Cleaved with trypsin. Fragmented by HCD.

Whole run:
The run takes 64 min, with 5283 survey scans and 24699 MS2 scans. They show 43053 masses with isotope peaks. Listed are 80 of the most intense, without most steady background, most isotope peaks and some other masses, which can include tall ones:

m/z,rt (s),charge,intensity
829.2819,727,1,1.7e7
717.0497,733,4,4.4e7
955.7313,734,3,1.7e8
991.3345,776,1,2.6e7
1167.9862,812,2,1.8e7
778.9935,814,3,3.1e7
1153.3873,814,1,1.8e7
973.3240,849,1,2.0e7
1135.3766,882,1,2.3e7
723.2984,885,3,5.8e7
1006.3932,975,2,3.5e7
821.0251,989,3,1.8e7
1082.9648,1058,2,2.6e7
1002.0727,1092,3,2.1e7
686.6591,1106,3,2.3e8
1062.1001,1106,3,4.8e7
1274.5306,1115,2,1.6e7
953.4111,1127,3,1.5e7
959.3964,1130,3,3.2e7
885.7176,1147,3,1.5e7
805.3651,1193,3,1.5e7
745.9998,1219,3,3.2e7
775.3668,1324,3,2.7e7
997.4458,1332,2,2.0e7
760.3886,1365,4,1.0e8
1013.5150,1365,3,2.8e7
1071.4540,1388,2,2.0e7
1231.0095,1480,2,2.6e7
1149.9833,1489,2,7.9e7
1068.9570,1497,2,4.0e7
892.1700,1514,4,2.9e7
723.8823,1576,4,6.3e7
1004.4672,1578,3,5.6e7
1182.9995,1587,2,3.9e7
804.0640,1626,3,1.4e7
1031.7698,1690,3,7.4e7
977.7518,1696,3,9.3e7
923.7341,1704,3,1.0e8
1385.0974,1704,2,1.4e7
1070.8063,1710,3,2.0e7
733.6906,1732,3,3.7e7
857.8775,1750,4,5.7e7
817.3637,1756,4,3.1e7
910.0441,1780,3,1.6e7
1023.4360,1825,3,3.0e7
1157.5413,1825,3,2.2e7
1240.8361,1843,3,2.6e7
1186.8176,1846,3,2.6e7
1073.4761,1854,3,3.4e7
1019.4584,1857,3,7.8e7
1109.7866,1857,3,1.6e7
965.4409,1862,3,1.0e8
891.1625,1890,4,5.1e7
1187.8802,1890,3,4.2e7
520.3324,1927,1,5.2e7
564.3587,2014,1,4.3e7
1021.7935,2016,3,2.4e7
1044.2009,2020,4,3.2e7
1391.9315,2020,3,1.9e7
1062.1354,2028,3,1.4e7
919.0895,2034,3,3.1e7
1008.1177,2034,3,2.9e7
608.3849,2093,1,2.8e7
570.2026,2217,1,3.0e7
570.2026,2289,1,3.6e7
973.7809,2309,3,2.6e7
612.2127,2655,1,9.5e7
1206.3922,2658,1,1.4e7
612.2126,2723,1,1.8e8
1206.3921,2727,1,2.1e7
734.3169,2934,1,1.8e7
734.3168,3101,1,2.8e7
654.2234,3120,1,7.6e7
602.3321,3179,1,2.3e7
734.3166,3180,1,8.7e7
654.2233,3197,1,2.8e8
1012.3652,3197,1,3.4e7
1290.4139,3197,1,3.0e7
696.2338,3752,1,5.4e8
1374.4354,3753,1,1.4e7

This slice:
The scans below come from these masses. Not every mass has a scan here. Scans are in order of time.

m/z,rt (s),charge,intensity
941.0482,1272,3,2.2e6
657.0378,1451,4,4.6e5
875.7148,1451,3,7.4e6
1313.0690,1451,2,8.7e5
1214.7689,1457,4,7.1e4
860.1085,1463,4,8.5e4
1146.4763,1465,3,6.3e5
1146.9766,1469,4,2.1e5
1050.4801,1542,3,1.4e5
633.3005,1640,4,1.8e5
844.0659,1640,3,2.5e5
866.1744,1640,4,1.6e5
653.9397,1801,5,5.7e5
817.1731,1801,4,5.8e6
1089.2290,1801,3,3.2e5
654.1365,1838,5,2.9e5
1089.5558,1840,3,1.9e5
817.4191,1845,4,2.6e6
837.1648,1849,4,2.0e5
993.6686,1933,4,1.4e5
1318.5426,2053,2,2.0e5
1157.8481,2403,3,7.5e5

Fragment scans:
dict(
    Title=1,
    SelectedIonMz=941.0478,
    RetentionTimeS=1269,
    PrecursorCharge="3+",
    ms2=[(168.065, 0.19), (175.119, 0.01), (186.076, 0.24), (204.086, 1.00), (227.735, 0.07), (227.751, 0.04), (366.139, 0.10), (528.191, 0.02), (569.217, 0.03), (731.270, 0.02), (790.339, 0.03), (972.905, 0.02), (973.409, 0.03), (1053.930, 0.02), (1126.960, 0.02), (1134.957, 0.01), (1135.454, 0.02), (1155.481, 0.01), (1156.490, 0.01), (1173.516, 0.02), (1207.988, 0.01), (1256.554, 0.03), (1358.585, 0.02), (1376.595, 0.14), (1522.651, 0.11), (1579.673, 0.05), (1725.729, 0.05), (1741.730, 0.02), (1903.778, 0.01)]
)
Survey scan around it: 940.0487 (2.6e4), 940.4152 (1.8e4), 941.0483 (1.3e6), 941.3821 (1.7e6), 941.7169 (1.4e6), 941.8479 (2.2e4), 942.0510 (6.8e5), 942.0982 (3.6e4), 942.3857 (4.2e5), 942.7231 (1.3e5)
Peak labels: no ion series assigned
Likeliest peptide: not identified

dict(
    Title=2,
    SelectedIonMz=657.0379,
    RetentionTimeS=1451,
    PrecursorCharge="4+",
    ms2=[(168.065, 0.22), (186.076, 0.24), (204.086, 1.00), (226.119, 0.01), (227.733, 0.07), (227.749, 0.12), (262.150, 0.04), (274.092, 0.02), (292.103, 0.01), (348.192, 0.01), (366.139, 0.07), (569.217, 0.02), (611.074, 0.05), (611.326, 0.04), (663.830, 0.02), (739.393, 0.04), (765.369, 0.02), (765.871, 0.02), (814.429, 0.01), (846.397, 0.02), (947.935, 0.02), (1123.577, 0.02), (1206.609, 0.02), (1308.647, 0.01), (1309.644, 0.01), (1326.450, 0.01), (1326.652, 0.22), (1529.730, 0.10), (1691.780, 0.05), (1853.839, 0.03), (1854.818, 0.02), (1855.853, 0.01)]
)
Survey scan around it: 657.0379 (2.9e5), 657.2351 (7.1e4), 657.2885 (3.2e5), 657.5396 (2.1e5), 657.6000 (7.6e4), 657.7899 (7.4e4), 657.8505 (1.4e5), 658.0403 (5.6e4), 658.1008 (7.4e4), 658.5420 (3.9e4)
Peak labels:
HexNAc-2H2O: 168.065
HexNAc-H2O: 186.076
HexNAc: 204.086
y2: 262.150
b3: 348.192
HexHexNAc: 366.139
Y1²⁺: 663.830
Y2²⁺: 765.369
Y2²⁺ isotope: 765.871
Y3²⁺: 846.397
Y0: 1123.577
Y1: 1326.652
Y2: 1529.730
Y3: 1691.780
Y4: 1853.839
Likeliest peptide: LAYATINDSR plus an N-glycan near 1502 Da; its composition is open [90%]

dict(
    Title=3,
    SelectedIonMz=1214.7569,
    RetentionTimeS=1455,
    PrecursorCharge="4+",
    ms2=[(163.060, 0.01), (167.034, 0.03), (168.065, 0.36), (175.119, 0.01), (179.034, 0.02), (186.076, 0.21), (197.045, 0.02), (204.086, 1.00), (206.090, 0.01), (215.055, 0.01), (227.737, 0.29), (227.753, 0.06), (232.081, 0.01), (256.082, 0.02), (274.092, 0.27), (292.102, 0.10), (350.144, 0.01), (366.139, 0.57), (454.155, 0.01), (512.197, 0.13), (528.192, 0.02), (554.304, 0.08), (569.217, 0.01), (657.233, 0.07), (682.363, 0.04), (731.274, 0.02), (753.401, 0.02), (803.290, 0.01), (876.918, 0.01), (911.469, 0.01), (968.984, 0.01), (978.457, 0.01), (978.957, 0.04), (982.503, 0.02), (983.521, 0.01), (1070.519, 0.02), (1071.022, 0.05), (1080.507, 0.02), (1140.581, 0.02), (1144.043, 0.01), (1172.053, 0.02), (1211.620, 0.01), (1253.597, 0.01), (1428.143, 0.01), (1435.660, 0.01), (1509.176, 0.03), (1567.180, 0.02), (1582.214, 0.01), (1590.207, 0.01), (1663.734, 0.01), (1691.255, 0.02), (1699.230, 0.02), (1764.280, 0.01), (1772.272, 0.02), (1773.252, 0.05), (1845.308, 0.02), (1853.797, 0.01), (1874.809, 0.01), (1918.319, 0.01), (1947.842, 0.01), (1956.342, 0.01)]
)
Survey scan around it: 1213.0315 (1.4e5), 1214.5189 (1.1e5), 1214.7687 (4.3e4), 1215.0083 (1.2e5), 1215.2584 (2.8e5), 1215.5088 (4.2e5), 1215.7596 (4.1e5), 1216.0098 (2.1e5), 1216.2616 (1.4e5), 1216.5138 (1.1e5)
Peak labels:
HexNAc-2H2O: 168.065
y1: 175.119
HexNAc-H2O: 186.076
HexNAc: 204.086
NeuAc-H2O: 274.092
NeuAc: 292.102
HexHexNAc: 366.139
HexHexNAcFuc: 512.197
Hex2HexNAc: 528.192
y5: 554.304
HexHexNAcNeuAc: 657.233
y7: 682.363
y8: 753.401
y20²⁺: 876.918
y10: 911.469
Y0²⁺: 968.984
y11: 982.503
Y1²⁺: 1070.519
y13: 1140.581
Y2²⁺: 1172.053
y14: 1211.620
Likeliest peptide: ALPGGTDN[+2919.0419]ASAASAAGAPGPQR [90%]

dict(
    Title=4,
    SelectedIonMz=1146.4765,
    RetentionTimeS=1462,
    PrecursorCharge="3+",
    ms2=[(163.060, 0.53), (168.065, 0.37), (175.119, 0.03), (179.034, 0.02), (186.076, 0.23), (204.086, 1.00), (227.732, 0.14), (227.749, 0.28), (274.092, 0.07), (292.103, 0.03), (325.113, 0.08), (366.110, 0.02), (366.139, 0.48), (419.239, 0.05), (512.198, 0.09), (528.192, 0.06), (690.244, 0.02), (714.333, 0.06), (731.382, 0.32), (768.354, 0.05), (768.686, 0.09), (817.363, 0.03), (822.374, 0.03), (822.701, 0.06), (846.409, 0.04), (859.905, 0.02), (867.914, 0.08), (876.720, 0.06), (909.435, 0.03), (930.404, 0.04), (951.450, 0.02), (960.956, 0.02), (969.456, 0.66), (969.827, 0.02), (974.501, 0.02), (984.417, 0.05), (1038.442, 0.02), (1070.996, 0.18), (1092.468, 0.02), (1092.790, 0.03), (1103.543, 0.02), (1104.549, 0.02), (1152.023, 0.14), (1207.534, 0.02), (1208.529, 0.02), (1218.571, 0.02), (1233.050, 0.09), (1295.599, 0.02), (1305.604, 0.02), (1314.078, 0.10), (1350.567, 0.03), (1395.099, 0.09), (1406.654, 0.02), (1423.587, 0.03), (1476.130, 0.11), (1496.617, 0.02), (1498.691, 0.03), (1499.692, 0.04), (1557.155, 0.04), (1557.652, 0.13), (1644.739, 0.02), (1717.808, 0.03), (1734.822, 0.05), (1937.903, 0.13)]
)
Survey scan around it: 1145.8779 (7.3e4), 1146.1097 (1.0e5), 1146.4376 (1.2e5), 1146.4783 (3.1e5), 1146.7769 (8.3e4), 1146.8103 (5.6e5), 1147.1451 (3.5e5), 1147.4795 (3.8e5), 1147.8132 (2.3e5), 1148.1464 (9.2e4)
Peak labels:
HexNAc-2H2O: 168.065
y1: 175.119
HexNAc-H2O: 186.076
HexNAc: 204.086
HexHexNAc: 366.139
y3: 419.239
Hex2HexNAc: 528.192
Y2³⁺: 714.333
y6: 731.382
Y3³⁺: 768.354
Y3³⁺ isotope: 768.686
Y4³⁺: 822.374
Y4³⁺ isotope: 822.701
y7: 846.409
Y0²⁺: 867.914
Y1²⁺: 969.456
y8: 974.501
Y2²⁺: 1070.996
y9: 1103.543
y9 isotope: 1104.549
Y3²⁺: 1152.023
y10: 1218.571
Y4²⁺: 1233.050
y11: 1305.604
Y5²⁺: 1314.078
y12: 1406.654
Y0: 1734.822
Y1: 1937.903
Likeliest peptide: INTTSDEKDPTNPFR with an N-glycan of about 1703 Da, composition not settled [90%]

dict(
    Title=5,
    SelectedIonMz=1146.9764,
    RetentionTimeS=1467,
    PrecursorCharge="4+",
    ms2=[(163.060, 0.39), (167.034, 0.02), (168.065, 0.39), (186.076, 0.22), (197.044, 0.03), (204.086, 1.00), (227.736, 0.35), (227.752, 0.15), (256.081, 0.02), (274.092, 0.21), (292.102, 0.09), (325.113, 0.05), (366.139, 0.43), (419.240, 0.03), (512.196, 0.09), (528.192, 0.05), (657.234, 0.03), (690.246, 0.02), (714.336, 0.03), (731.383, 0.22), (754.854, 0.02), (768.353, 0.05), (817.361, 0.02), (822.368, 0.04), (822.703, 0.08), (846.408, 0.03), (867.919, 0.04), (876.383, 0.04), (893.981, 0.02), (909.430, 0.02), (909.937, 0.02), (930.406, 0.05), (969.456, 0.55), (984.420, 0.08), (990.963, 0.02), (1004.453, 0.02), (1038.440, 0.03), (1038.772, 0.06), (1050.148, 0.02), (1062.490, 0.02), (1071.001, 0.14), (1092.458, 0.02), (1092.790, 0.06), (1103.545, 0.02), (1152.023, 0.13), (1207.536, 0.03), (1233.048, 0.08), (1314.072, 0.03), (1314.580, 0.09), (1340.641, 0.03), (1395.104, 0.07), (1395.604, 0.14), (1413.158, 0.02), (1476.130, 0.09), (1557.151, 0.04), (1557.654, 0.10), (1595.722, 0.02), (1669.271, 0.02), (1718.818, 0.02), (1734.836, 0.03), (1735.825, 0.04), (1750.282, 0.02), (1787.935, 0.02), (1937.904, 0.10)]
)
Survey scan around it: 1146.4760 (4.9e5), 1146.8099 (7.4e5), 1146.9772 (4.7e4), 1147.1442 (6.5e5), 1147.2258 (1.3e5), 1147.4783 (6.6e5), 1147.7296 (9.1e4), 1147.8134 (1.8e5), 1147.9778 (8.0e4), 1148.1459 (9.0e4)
Peak labels:
HexNAc-2H2O: 168.065
HexNAc-H2O: 186.076
HexNAc: 204.086
HexHexNAc: 366.139
y3: 419.240
HexHexNAcFuc: 512.196
Hex2HexNAc: 528.192
Y2³⁺: 714.336
y6: 731.383
Y3³⁺: 768.353
Y4³⁺: 822.368
Y4³⁺ isotope: 822.703
y7: 846.408
Y0²⁺: 867.919
Y5³⁺: 876.383
Y1²⁺: 969.456
b9: 1004.453
Y2²⁺: 1071.001
y9: 1103.545
Y3²⁺: 1152.023
Y4²⁺: 1233.048
Y5²⁺: 1314.072
Y5²⁺ isotope: 1314.580
Y0: 1734.836
Y1: 1937.904
Likeliest peptide: INTTSDEKDPTNPFR with an N-glycan of about 2848 Da, composition not settled, taking the precursor as the M+2 isotope peak [90%]

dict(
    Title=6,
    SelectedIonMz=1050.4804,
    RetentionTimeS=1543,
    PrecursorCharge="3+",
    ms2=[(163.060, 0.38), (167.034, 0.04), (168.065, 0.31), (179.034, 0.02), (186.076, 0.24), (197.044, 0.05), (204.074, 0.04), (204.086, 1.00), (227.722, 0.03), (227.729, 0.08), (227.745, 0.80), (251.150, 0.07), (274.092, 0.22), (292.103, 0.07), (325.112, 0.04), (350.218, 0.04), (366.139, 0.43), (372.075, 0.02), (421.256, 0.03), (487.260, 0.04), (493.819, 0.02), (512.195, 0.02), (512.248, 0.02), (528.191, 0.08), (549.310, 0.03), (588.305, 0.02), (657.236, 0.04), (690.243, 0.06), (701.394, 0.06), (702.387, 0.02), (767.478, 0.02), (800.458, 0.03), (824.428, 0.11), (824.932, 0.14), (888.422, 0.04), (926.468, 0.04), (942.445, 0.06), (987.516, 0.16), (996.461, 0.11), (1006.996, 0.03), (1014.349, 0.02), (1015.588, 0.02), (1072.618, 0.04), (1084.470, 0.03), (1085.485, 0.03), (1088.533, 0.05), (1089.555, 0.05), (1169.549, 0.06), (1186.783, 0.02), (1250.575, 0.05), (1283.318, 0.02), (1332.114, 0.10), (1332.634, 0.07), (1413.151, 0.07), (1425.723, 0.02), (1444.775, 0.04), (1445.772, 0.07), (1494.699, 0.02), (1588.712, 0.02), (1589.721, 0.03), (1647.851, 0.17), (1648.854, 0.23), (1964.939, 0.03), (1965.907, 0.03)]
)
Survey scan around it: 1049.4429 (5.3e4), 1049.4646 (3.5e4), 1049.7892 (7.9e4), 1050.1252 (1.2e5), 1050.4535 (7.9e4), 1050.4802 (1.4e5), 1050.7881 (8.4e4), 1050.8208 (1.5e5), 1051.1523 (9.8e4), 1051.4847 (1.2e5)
Peak labels:
HexNAc-2H2O: 168.065
HexNAc-H2O: 186.076
HexNAc: 204.086
b2: 251.150
b3: 350.218
HexHexNAc: 366.139
b4: 421.256
Hex2HexNAc: 528.191
b5: 549.310
y7: 767.478
Y5³⁺: 888.422
Y1²⁺: 987.516
Y5²⁺: 1332.114
Likeliest peptide: LHVAQPENDSHVALLK with an N-glycan of about 1378 Da, composition not settled [90%]

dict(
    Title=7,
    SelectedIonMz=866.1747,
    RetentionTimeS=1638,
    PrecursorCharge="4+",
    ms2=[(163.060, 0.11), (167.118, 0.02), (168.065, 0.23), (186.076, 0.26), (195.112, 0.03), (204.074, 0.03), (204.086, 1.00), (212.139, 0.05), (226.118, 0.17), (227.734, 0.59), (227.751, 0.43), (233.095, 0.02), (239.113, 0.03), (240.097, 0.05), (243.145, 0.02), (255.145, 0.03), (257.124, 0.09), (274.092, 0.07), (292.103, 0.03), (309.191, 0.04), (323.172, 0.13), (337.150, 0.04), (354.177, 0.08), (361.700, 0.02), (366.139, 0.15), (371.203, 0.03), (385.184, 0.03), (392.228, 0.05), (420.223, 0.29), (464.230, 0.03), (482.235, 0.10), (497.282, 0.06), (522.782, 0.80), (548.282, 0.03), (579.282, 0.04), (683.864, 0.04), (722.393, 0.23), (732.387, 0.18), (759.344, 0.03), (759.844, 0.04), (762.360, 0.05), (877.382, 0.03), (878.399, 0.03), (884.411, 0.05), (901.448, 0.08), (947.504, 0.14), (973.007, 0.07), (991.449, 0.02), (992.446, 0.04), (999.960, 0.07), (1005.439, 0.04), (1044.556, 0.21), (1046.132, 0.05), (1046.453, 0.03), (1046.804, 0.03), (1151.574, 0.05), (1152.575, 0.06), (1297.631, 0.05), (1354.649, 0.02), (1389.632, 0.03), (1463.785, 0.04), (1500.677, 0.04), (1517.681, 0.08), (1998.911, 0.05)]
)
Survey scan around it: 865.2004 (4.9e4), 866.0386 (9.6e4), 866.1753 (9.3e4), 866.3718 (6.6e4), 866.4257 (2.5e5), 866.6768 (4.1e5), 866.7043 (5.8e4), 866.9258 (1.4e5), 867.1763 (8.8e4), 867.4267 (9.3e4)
Peak labels:
b2: 233.095
y2-NH3: 255.145
internal QPP: 323.172
internal QQP: 354.177
y6²⁺: 361.700
internal QQQ: 385.184
internal QPPP: 420.223
internal QQQP: 482.235
y4: 497.282
y9²⁺: 522.782
internal PQPPQ: 548.282
y12²⁺: 683.864
y6: 722.393
y13²⁺: 732.387
b8: 877.382
y8: 947.504
y17²⁺: 973.007
b9: 1005.439
y9: 1044.556
b12: 1389.632
y13: 1463.785
b13: 1517.681
b17: 1998.911
Likeliest peptide: MTPSGFQQQQQQQPQQQPPPQPPQPQPQPR [90%]

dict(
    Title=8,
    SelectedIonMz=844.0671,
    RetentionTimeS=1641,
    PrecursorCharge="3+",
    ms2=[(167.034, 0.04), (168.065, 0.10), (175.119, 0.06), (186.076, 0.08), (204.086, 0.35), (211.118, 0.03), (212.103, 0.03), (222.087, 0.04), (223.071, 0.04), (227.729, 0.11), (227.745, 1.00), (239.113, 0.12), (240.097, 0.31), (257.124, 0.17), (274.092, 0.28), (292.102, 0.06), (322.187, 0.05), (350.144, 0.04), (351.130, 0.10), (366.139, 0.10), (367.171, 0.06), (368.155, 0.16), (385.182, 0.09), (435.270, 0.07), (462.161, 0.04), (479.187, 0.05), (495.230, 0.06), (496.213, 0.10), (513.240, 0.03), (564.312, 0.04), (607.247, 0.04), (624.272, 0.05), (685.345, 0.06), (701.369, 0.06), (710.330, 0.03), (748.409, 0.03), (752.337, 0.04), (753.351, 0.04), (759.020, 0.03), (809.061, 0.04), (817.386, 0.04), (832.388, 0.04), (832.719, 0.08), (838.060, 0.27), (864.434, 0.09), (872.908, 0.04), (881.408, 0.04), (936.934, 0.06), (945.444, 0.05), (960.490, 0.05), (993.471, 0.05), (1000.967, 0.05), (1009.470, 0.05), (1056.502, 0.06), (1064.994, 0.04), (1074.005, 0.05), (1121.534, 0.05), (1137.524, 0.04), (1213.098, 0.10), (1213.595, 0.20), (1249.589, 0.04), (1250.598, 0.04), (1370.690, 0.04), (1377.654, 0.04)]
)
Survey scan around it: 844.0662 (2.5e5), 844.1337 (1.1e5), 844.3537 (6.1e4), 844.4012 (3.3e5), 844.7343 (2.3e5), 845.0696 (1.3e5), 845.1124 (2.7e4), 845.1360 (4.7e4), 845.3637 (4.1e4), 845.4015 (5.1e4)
Peak labels:
y1: 175.119
b2-H2O: 239.113
b2-NH3: 240.097
b2: 257.124
y2: 322.187
b3-H2O: 367.171
b3-NH3: 368.155
b3: 385.182
y3: 435.270
b4-H2O: 495.230
b4-NH3: 496.213
b4: 513.240
y4: 564.312
b5-NH3: 624.272
y5: 701.369
b6-NH3: 752.337
y11²⁺: 753.351
y12²⁺: 817.386
precursor-H2O³⁺: 838.060
y6: 864.434
y13-NH3²⁺: 872.908
y13²⁺: 881.408
y14-NH3²⁺: 936.934
y14²⁺: 945.444
y7: 993.471
y15-NH3²⁺: 1000.967
y15²⁺: 1009.470
y16-NH3²⁺: 1064.994
y8: 1121.534
y17²⁺: 1137.524
y9: 1249.589
y9 isotope: 1250.598
y10: 1377.654
Likeliest peptide: QQQQQQQQQQQQEYHELFR [99%]

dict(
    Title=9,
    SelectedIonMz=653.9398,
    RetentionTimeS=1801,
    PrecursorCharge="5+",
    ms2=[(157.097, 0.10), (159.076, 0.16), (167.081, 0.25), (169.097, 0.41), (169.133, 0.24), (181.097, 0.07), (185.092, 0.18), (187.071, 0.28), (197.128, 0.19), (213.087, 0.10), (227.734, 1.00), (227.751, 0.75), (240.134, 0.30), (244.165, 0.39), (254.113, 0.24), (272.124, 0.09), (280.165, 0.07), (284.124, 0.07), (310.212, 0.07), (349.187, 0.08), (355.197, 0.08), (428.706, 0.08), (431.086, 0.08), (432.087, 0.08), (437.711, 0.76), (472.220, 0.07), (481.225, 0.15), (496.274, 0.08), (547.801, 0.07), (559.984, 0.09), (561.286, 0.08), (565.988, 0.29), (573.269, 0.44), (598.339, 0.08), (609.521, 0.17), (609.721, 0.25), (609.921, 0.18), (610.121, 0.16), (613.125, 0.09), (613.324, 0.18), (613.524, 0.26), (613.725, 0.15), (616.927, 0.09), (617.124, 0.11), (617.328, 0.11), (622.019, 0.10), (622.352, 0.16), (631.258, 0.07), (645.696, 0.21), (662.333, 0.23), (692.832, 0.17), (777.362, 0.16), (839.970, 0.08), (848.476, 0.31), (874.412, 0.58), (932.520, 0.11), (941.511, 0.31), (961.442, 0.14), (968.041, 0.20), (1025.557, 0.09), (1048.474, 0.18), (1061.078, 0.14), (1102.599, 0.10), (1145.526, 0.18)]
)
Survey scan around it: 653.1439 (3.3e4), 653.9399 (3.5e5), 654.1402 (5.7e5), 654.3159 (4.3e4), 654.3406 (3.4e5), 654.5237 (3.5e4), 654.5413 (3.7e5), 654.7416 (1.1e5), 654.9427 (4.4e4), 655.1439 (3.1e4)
Peak labels:
a2: 159.076
b2: 187.071
internal PAA: 240.134
y2: 244.165
internal PSS-H2O: 254.113
internal PSS: 272.124
b3: 284.124
internal PVL: 310.212
y3-H2O: 355.197
y8-H2O²⁺: 428.706
y8²⁺: 437.711
y9-H2O²⁺: 472.220
y9²⁺: 481.225
b5: 496.274
y5: 561.286
y11²⁺: 573.269
internal PDTTSE: 631.258
y6: 662.333
y14²⁺: 692.832
y7: 777.362
y8: 874.412
b18²⁺: 941.511
y9: 961.442
b20²⁺: 1025.557
y10: 1048.474
b21²⁺: 1061.078
y11: 1145.526
Likeliest peptide: ADPVLLNNHSNLKPAPTVPAAPSSPDTTSEPK [90%]

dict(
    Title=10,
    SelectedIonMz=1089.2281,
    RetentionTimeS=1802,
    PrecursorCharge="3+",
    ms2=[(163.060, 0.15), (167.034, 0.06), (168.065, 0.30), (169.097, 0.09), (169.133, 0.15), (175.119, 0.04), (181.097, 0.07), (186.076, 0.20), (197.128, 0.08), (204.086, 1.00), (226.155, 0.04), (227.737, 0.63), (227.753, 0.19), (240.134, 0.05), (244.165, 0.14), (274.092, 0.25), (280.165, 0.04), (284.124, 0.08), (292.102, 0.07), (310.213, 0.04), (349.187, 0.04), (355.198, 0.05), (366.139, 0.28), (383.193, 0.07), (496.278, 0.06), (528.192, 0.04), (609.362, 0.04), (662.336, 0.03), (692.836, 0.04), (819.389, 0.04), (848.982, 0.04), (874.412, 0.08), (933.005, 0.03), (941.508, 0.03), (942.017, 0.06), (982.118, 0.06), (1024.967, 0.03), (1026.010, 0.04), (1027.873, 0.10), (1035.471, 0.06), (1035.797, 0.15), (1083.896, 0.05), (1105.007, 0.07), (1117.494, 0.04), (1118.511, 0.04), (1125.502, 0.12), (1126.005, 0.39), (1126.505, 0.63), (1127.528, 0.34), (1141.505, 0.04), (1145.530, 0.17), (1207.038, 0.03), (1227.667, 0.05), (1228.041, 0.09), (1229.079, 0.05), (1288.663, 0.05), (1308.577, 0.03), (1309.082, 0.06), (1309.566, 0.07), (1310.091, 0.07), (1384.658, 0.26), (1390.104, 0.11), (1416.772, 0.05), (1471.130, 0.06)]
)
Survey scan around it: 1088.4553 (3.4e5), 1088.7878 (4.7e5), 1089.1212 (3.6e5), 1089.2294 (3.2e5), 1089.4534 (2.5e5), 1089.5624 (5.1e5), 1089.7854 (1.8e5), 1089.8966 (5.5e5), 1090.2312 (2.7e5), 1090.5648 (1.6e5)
The same neutral mass as scan 9, at another charge and at about the same time. The peaks in common include that scan's b3, b5, b18²⁺, y2, y6, y8, y11 and y14²⁺.
Peak labels:
y2-H2O: 226.155
y2: 244.165
b3: 284.124
y3-H2O: 355.198
b4: 383.193
b5: 496.278
b6: 609.362
y6: 662.336
y14²⁺: 692.836
y8: 874.412
b18-NH3²⁺: 933.005
b18²⁺: 941.508
b18²⁺ isotope: 942.017
y11-H2O: 1127.528
y11: 1145.530
b12: 1288.663
y14: 1384.658
b13: 1416.772
Likeliest peptide: ADPVLLNNHSNLKPAPTVPAAPSSPDTTSEPK [90%]

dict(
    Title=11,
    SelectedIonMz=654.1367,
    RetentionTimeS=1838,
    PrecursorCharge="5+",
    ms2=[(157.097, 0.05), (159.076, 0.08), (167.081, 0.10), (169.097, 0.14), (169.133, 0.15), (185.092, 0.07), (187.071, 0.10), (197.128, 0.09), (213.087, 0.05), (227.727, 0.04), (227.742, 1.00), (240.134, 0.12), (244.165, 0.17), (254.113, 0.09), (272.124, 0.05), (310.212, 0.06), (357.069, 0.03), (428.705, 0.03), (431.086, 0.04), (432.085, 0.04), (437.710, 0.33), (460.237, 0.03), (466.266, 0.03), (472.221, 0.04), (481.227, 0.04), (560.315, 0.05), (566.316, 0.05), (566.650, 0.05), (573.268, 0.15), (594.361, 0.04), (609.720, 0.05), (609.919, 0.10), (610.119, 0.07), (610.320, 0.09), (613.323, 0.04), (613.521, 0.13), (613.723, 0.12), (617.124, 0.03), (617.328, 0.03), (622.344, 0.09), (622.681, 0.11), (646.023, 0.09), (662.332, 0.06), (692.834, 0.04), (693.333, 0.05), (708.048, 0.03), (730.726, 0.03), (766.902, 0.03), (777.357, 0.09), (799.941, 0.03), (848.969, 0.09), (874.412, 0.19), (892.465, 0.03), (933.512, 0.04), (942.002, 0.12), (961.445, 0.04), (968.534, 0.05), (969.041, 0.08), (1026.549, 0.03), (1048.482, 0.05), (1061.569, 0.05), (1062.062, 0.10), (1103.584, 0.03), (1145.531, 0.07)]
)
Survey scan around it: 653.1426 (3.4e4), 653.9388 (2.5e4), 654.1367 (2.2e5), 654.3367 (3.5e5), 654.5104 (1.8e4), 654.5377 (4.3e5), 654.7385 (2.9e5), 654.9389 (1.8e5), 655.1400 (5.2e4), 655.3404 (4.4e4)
Peak labels:
a2: 159.076
b2: 187.071
internal PAA: 240.134
y2: 244.165
internal PSS-H2O: 254.113
internal PSS: 272.124
internal PVL: 310.212
y8-H2O²⁺: 428.705
y8²⁺: 437.710
y4: 460.237
internal PAPTV: 466.266
y9-H2O²⁺: 472.221
y9²⁺: 481.227
y11²⁺: 573.268
y6: 662.332
y14²⁺: 692.834
y14²⁺ isotope: 693.333
b21³⁺: 708.048
y7: 777.357
y8: 874.412
b17²⁺: 892.465
b18²⁺: 942.002
y9: 961.445
y10: 1048.482
b21²⁺: 1061.569
b21²⁺ isotope: 1062.062
y11: 1145.531
Likeliest peptide: ADPVLLN[+0.9840]NHSNLKPAPTVPAAPSSPDTTSEPK [30%]; else ADPVLLNN[+0.9840]HSNLKPAPTVPAAPSSPDTTSEPK [25%]; else ADPVLLNNHSN[+0.9840]LKPAPTVPAAPSSPDTTSEPK [25%]

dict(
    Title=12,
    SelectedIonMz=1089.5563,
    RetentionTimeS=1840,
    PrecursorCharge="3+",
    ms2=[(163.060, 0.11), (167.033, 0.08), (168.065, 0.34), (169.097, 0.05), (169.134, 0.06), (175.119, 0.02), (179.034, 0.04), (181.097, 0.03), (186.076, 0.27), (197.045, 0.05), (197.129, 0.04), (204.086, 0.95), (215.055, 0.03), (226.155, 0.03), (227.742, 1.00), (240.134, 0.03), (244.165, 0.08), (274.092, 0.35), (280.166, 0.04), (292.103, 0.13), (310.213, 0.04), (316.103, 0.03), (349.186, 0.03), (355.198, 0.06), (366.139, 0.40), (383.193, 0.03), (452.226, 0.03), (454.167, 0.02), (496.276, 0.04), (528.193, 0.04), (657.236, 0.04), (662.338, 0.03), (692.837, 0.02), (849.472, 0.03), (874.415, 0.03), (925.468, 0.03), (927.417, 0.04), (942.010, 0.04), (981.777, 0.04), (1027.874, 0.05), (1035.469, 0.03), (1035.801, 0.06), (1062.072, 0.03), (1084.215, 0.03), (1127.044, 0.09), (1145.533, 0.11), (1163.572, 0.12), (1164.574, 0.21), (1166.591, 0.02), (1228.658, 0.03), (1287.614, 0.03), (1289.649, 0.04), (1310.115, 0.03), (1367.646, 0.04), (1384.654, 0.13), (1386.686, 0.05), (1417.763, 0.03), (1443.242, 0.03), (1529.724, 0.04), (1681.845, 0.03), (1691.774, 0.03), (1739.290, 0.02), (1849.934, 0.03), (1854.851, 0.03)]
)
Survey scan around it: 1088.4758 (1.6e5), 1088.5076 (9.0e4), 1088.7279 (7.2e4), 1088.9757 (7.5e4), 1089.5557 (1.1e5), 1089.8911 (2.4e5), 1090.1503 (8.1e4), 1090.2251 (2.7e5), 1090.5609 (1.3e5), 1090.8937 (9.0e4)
Peak labels:
y2-H2O: 226.155
y2: 244.165
y3-H2O: 355.198
b4: 383.193
b5: 496.276
y6: 662.338
y14²⁺: 692.837
y8: 874.415
y19²⁺: 925.468
b18²⁺: 942.010
y11: 1145.533
y13: 1287.614
b12: 1289.649
y14-NH3: 1367.646
y14: 1384.654
b13: 1417.763
y17: 1681.845
y19: 1849.934
Likeliest peptide: ADPVLLN[+0.9840]NHSNLKPAPTVPAAPSSPDTTSEPK [35%]; else ADPVLLNN[+0.9840]HSNLKPAPTVPAAPSSPDTTSEPK [30%]; else ADPVLLNNHSN[+0.9840]LKPAPTVPAAPSSPDTTSEPK [25%]

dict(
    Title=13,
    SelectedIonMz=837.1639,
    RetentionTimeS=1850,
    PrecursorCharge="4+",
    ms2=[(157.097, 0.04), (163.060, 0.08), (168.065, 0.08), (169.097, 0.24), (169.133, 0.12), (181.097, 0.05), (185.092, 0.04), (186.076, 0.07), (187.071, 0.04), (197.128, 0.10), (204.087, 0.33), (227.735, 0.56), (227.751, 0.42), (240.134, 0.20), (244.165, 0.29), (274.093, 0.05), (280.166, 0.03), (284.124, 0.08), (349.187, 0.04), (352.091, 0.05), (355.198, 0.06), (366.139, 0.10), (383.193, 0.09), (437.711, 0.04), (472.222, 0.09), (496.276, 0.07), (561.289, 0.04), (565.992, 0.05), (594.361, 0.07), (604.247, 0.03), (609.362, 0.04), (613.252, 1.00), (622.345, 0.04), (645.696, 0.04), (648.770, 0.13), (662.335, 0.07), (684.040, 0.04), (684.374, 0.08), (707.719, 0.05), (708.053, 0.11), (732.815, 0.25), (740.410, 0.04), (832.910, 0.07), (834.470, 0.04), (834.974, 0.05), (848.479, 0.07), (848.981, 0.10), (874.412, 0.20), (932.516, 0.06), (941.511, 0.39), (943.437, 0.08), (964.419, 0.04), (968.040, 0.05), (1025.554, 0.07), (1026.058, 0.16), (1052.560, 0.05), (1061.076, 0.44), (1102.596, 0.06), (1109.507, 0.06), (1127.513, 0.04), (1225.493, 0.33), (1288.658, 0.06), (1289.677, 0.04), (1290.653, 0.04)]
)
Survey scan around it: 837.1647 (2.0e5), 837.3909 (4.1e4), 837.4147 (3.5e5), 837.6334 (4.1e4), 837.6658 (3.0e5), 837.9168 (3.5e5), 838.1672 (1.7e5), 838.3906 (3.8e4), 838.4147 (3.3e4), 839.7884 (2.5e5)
Compared with scan 9, the neutral mass is about 79.96 Da heavier. Recurring here: that scan's b18²⁺, b20²⁺, b21²⁺, y2, y5, y6, y8 and y8²⁺. Shifted by that mass, divided by the ion's charge: scan 9's y11 to 1225.493, y11²⁺ to 613.252, y14²⁺ to 732.815.
Peak labels:
internal PS-CO: 157.097
internal PA: 169.097
internal PV-CO: 169.133
internal PS: 185.092
b2: 187.071
internal PV: 197.128
internal PAA: 240.134
y2: 244.165
b3: 284.124
internal PSS[+79.9663]: 352.091
y3-H2O: 355.198
b4: 383.193
y8²⁺: 437.711
y9-H3PO4²⁺: 472.222
b5: 496.276
y5: 561.289
y11-H2O²⁺: 604.247
b6: 609.362
y11²⁺: 613.252
y12²⁺: 648.770
y6: 662.335
b20³⁺: 684.040
b20³⁺ isotope: 684.374
b21³⁺: 707.719
b21³⁺ isotope: 708.053
y14²⁺: 732.815
precursor-NH3⁴⁺: 832.910
y8: 874.412
b18²⁺: 941.511
y9-H3PO4: 943.437
b20²⁺: 1025.554
b20²⁺ isotope: 1026.058
b21-NH3²⁺: 1052.560
b21²⁺: 1061.076
y11-H3PO4: 1127.513
y11: 1225.493
b12: 1288.658
Likeliest peptide: ADPVLLNNHSNLKPAPTVPAAPSS[+79.9663]PDTTSEPK [90%]

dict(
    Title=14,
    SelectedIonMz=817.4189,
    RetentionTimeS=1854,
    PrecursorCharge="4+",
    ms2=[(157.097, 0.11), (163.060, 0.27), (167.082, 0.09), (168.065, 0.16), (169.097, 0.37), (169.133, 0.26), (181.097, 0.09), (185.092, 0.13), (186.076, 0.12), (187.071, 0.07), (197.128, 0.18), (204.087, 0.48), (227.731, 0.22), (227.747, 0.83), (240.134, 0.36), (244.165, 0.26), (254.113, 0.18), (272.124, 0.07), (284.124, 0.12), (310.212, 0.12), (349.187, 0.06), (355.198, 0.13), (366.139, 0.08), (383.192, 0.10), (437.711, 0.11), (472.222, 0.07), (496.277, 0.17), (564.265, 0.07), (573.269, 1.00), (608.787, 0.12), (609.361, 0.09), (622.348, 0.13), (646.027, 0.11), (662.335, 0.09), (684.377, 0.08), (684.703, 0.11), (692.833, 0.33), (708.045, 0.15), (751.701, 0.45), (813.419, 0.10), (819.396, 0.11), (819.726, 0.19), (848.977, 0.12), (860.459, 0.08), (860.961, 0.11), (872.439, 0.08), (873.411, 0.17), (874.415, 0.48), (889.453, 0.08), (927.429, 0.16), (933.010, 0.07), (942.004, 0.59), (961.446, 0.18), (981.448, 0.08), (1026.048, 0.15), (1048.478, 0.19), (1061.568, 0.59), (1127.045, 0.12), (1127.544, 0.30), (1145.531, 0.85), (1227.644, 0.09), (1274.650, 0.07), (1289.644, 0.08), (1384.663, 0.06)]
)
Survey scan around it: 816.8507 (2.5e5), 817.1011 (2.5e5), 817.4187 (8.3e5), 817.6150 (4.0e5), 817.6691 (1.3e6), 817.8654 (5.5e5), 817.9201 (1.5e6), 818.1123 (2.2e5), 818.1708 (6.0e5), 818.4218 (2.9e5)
Peak labels:
internal PS-CO: 157.097
internal PS-H2O: 167.082
internal PA: 169.097
internal PV-CO: 169.133
internal PS: 185.092
b2: 187.071
internal PV: 197.128
internal PAA: 240.134
y2: 244.165
internal PSS-H2O: 254.113
internal PSS: 272.124
b3: 284.124
internal PVL: 310.212
y3-H2O: 355.198
b4: 383.192
y8²⁺: 437.711
y9-H2O²⁺: 472.222
b5: 496.277
y11-H2O²⁺: 564.265
y11²⁺: 573.269
y12²⁺: 608.787
b6: 609.361
y6: 662.335
y14²⁺: 692.833
b21³⁺: 708.045
y8: 874.415
b18²⁺: 942.004
y9: 961.446
b20²⁺: 1026.048
y10: 1048.478
b21²⁺: 1061.568
y11: 1145.531
b12: 1289.644
y14: 1384.663
Likeliest peptide: ADPVLLNN[+0.9840]HSNLKPAPTVPAAPSSPDTTSEPK [35%]; else ADPVLLN[+0.9840]NHSNLKPAPTVPAAPSSPDTTSEPK [30%]; else ADPVLLNNHSN[+0.9840]LKPAPTVPAAPSSPDTTSEPK [25%]

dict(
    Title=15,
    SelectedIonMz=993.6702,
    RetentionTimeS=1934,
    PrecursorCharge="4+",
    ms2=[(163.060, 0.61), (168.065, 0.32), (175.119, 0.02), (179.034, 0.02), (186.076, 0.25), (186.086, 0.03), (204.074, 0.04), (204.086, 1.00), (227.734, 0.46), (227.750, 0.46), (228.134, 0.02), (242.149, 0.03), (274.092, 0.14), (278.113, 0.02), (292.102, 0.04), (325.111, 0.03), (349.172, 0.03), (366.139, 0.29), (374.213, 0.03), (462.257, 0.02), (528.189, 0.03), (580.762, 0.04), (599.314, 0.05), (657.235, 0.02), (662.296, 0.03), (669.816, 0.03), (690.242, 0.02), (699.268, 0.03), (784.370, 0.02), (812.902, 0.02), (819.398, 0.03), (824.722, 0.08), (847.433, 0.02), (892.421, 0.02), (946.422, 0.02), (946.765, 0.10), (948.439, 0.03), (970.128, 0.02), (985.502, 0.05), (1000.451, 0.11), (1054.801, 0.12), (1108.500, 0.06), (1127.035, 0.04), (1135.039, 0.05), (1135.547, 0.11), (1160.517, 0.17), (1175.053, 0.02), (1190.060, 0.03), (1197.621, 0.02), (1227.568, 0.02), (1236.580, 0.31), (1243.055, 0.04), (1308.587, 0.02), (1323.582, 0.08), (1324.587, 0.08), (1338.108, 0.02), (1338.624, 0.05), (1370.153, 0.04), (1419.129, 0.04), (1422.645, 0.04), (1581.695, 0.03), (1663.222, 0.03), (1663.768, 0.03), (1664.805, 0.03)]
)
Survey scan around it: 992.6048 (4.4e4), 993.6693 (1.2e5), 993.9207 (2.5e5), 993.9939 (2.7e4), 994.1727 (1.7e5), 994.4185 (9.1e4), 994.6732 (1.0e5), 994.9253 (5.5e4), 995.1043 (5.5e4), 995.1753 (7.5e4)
Peak labels:
HexNAc-2H2O: 168.065
HexNAc-H2O: 186.076
HexNAc: 204.086
b3: 228.134
internal LQ: 242.149
internal NY: 278.113
y3: 349.172
HexHexNAc: 366.139
y4: 462.257
Hex2HexNAc: 528.189
y10²⁺: 580.762
y5: 599.314
y11²⁺: 662.296
internal PDEGYH: 699.268
y7: 819.398
Y1³⁺: 824.722
b8: 847.433
Y2³⁺: 892.421
y8: 948.439
Y4³⁺: 1000.451
Y0²⁺: 1135.039
Y0²⁺ isotope: 1135.547
y10: 1160.517
Y1²⁺: 1236.580
y11: 1323.582
y11 isotope: 1324.587
Y2²⁺: 1338.108
y12: 1422.645
Likeliest peptide: AGVNYTLQVYPDEGYHISDK, glycosylated (about 1703 Da of glycan, composition uncertain) [90%]

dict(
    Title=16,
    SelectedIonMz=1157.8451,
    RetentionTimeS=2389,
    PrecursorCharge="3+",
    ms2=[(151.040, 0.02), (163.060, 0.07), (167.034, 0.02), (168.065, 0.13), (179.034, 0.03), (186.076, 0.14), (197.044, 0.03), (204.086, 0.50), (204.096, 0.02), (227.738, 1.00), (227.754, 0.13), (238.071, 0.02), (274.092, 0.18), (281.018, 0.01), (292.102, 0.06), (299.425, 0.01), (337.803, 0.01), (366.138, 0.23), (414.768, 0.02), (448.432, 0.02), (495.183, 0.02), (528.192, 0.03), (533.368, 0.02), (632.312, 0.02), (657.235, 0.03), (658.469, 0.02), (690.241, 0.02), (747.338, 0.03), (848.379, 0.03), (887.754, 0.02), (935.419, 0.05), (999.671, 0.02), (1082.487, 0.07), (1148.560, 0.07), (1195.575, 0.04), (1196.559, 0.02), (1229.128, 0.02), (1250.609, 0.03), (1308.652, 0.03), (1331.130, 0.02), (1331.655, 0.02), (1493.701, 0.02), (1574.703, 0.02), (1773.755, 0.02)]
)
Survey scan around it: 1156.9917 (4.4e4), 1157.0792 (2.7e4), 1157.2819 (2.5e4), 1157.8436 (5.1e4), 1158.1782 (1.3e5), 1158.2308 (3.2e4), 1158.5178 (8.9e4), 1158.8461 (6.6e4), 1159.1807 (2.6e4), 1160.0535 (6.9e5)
Peak labels:
HexNAc-2H2O: 168.065
HexNAc-H2O: 186.076
HexNAc: 204.086
HexHexNAc: 366.138
Hex2HexNAc: 528.192
y6: 632.312
y7: 747.338
y8: 848.379
Y3³⁺: 887.754
y9: 935.419
y10: 1082.487
Y1²⁺: 1148.560
y11: 1195.575
y12: 1308.652
Y3²⁺: 1331.130
Likeliest peptide: GLWNNTVLIFSTDNGGQTR with an N-glycan of about 1378 Da, composition not settled [90%]

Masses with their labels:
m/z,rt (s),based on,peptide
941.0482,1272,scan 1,no label
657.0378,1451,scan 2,"LAYATINDSR with an N-glycan of about 1502 Da, composition not settled"
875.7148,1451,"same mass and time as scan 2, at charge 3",LAYATINDSR plus an N-glycan near 1502 Da; its composition is open
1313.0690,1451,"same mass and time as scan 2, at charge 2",LAYATINDSR carrying about 1502 Da of N-glycan of unsettled composition
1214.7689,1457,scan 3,ALPGGTDN[+2919.0419]ASAASAAGAPGPQR
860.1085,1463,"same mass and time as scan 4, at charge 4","INTTSDEKDPTNPFR, glycosylated (about 1703 Da of glycan, composition uncertain)"
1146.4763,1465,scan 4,INTTSDEKDPTNPFR carrying about 1703 Da of N-glycan of unsettled composition
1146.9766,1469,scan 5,"INTTSDEKDPTNPFR carrying about 2848 Da of N-glycan of unsettled composition, taking the precursor as the M+2 isotope peak"
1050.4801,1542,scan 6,LHVAQPENDSHVALLK carrying about 1378 Da of N-glycan of unsettled composition
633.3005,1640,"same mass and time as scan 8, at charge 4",QQQQQQQQQQQQEYHELFR
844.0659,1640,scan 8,QQQQQQQQQQQQEYHELFR
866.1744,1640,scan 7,MTPSGFQQQQQQQPQQQPPPQPPQPQPQPR
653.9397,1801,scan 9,ADPVLLNNHSNLKPAPTVPAAPSSPDTTSEPK
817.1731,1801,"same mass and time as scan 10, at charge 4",ADPVLLNNHSNLKPAPTVPAAPSSPDTTSEPK
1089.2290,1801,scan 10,ADPVLLNNHSNLKPAPTVPAAPSSPDTTSEPK
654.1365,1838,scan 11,ADPVLLN[+0.9840]NHSNLKPAPTVPAAPSSPDTTSEPK (site uncertain)
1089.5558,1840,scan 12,ADPVLLN[+0.9840]NHSNLKPAPTVPAAPSSPDTTSEPK (site uncertain)
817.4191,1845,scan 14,ADPVLLNN[+0.9840]HSNLKPAPTVPAAPSSPDTTSEPK (site uncertain)
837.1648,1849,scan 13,ADPVLLNNHSNLKPAPTVPAAPSS[+79.9663]PDTTSEPK
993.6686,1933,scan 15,"AGVNYTLQVYPDEGYHISDK, glycosylated (about 1703 Da of glycan, composition uncertain)"
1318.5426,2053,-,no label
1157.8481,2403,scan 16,GLWNNTVLIFSTDNGGQTR carrying about 1378 Da of N-glycan of unsettled composition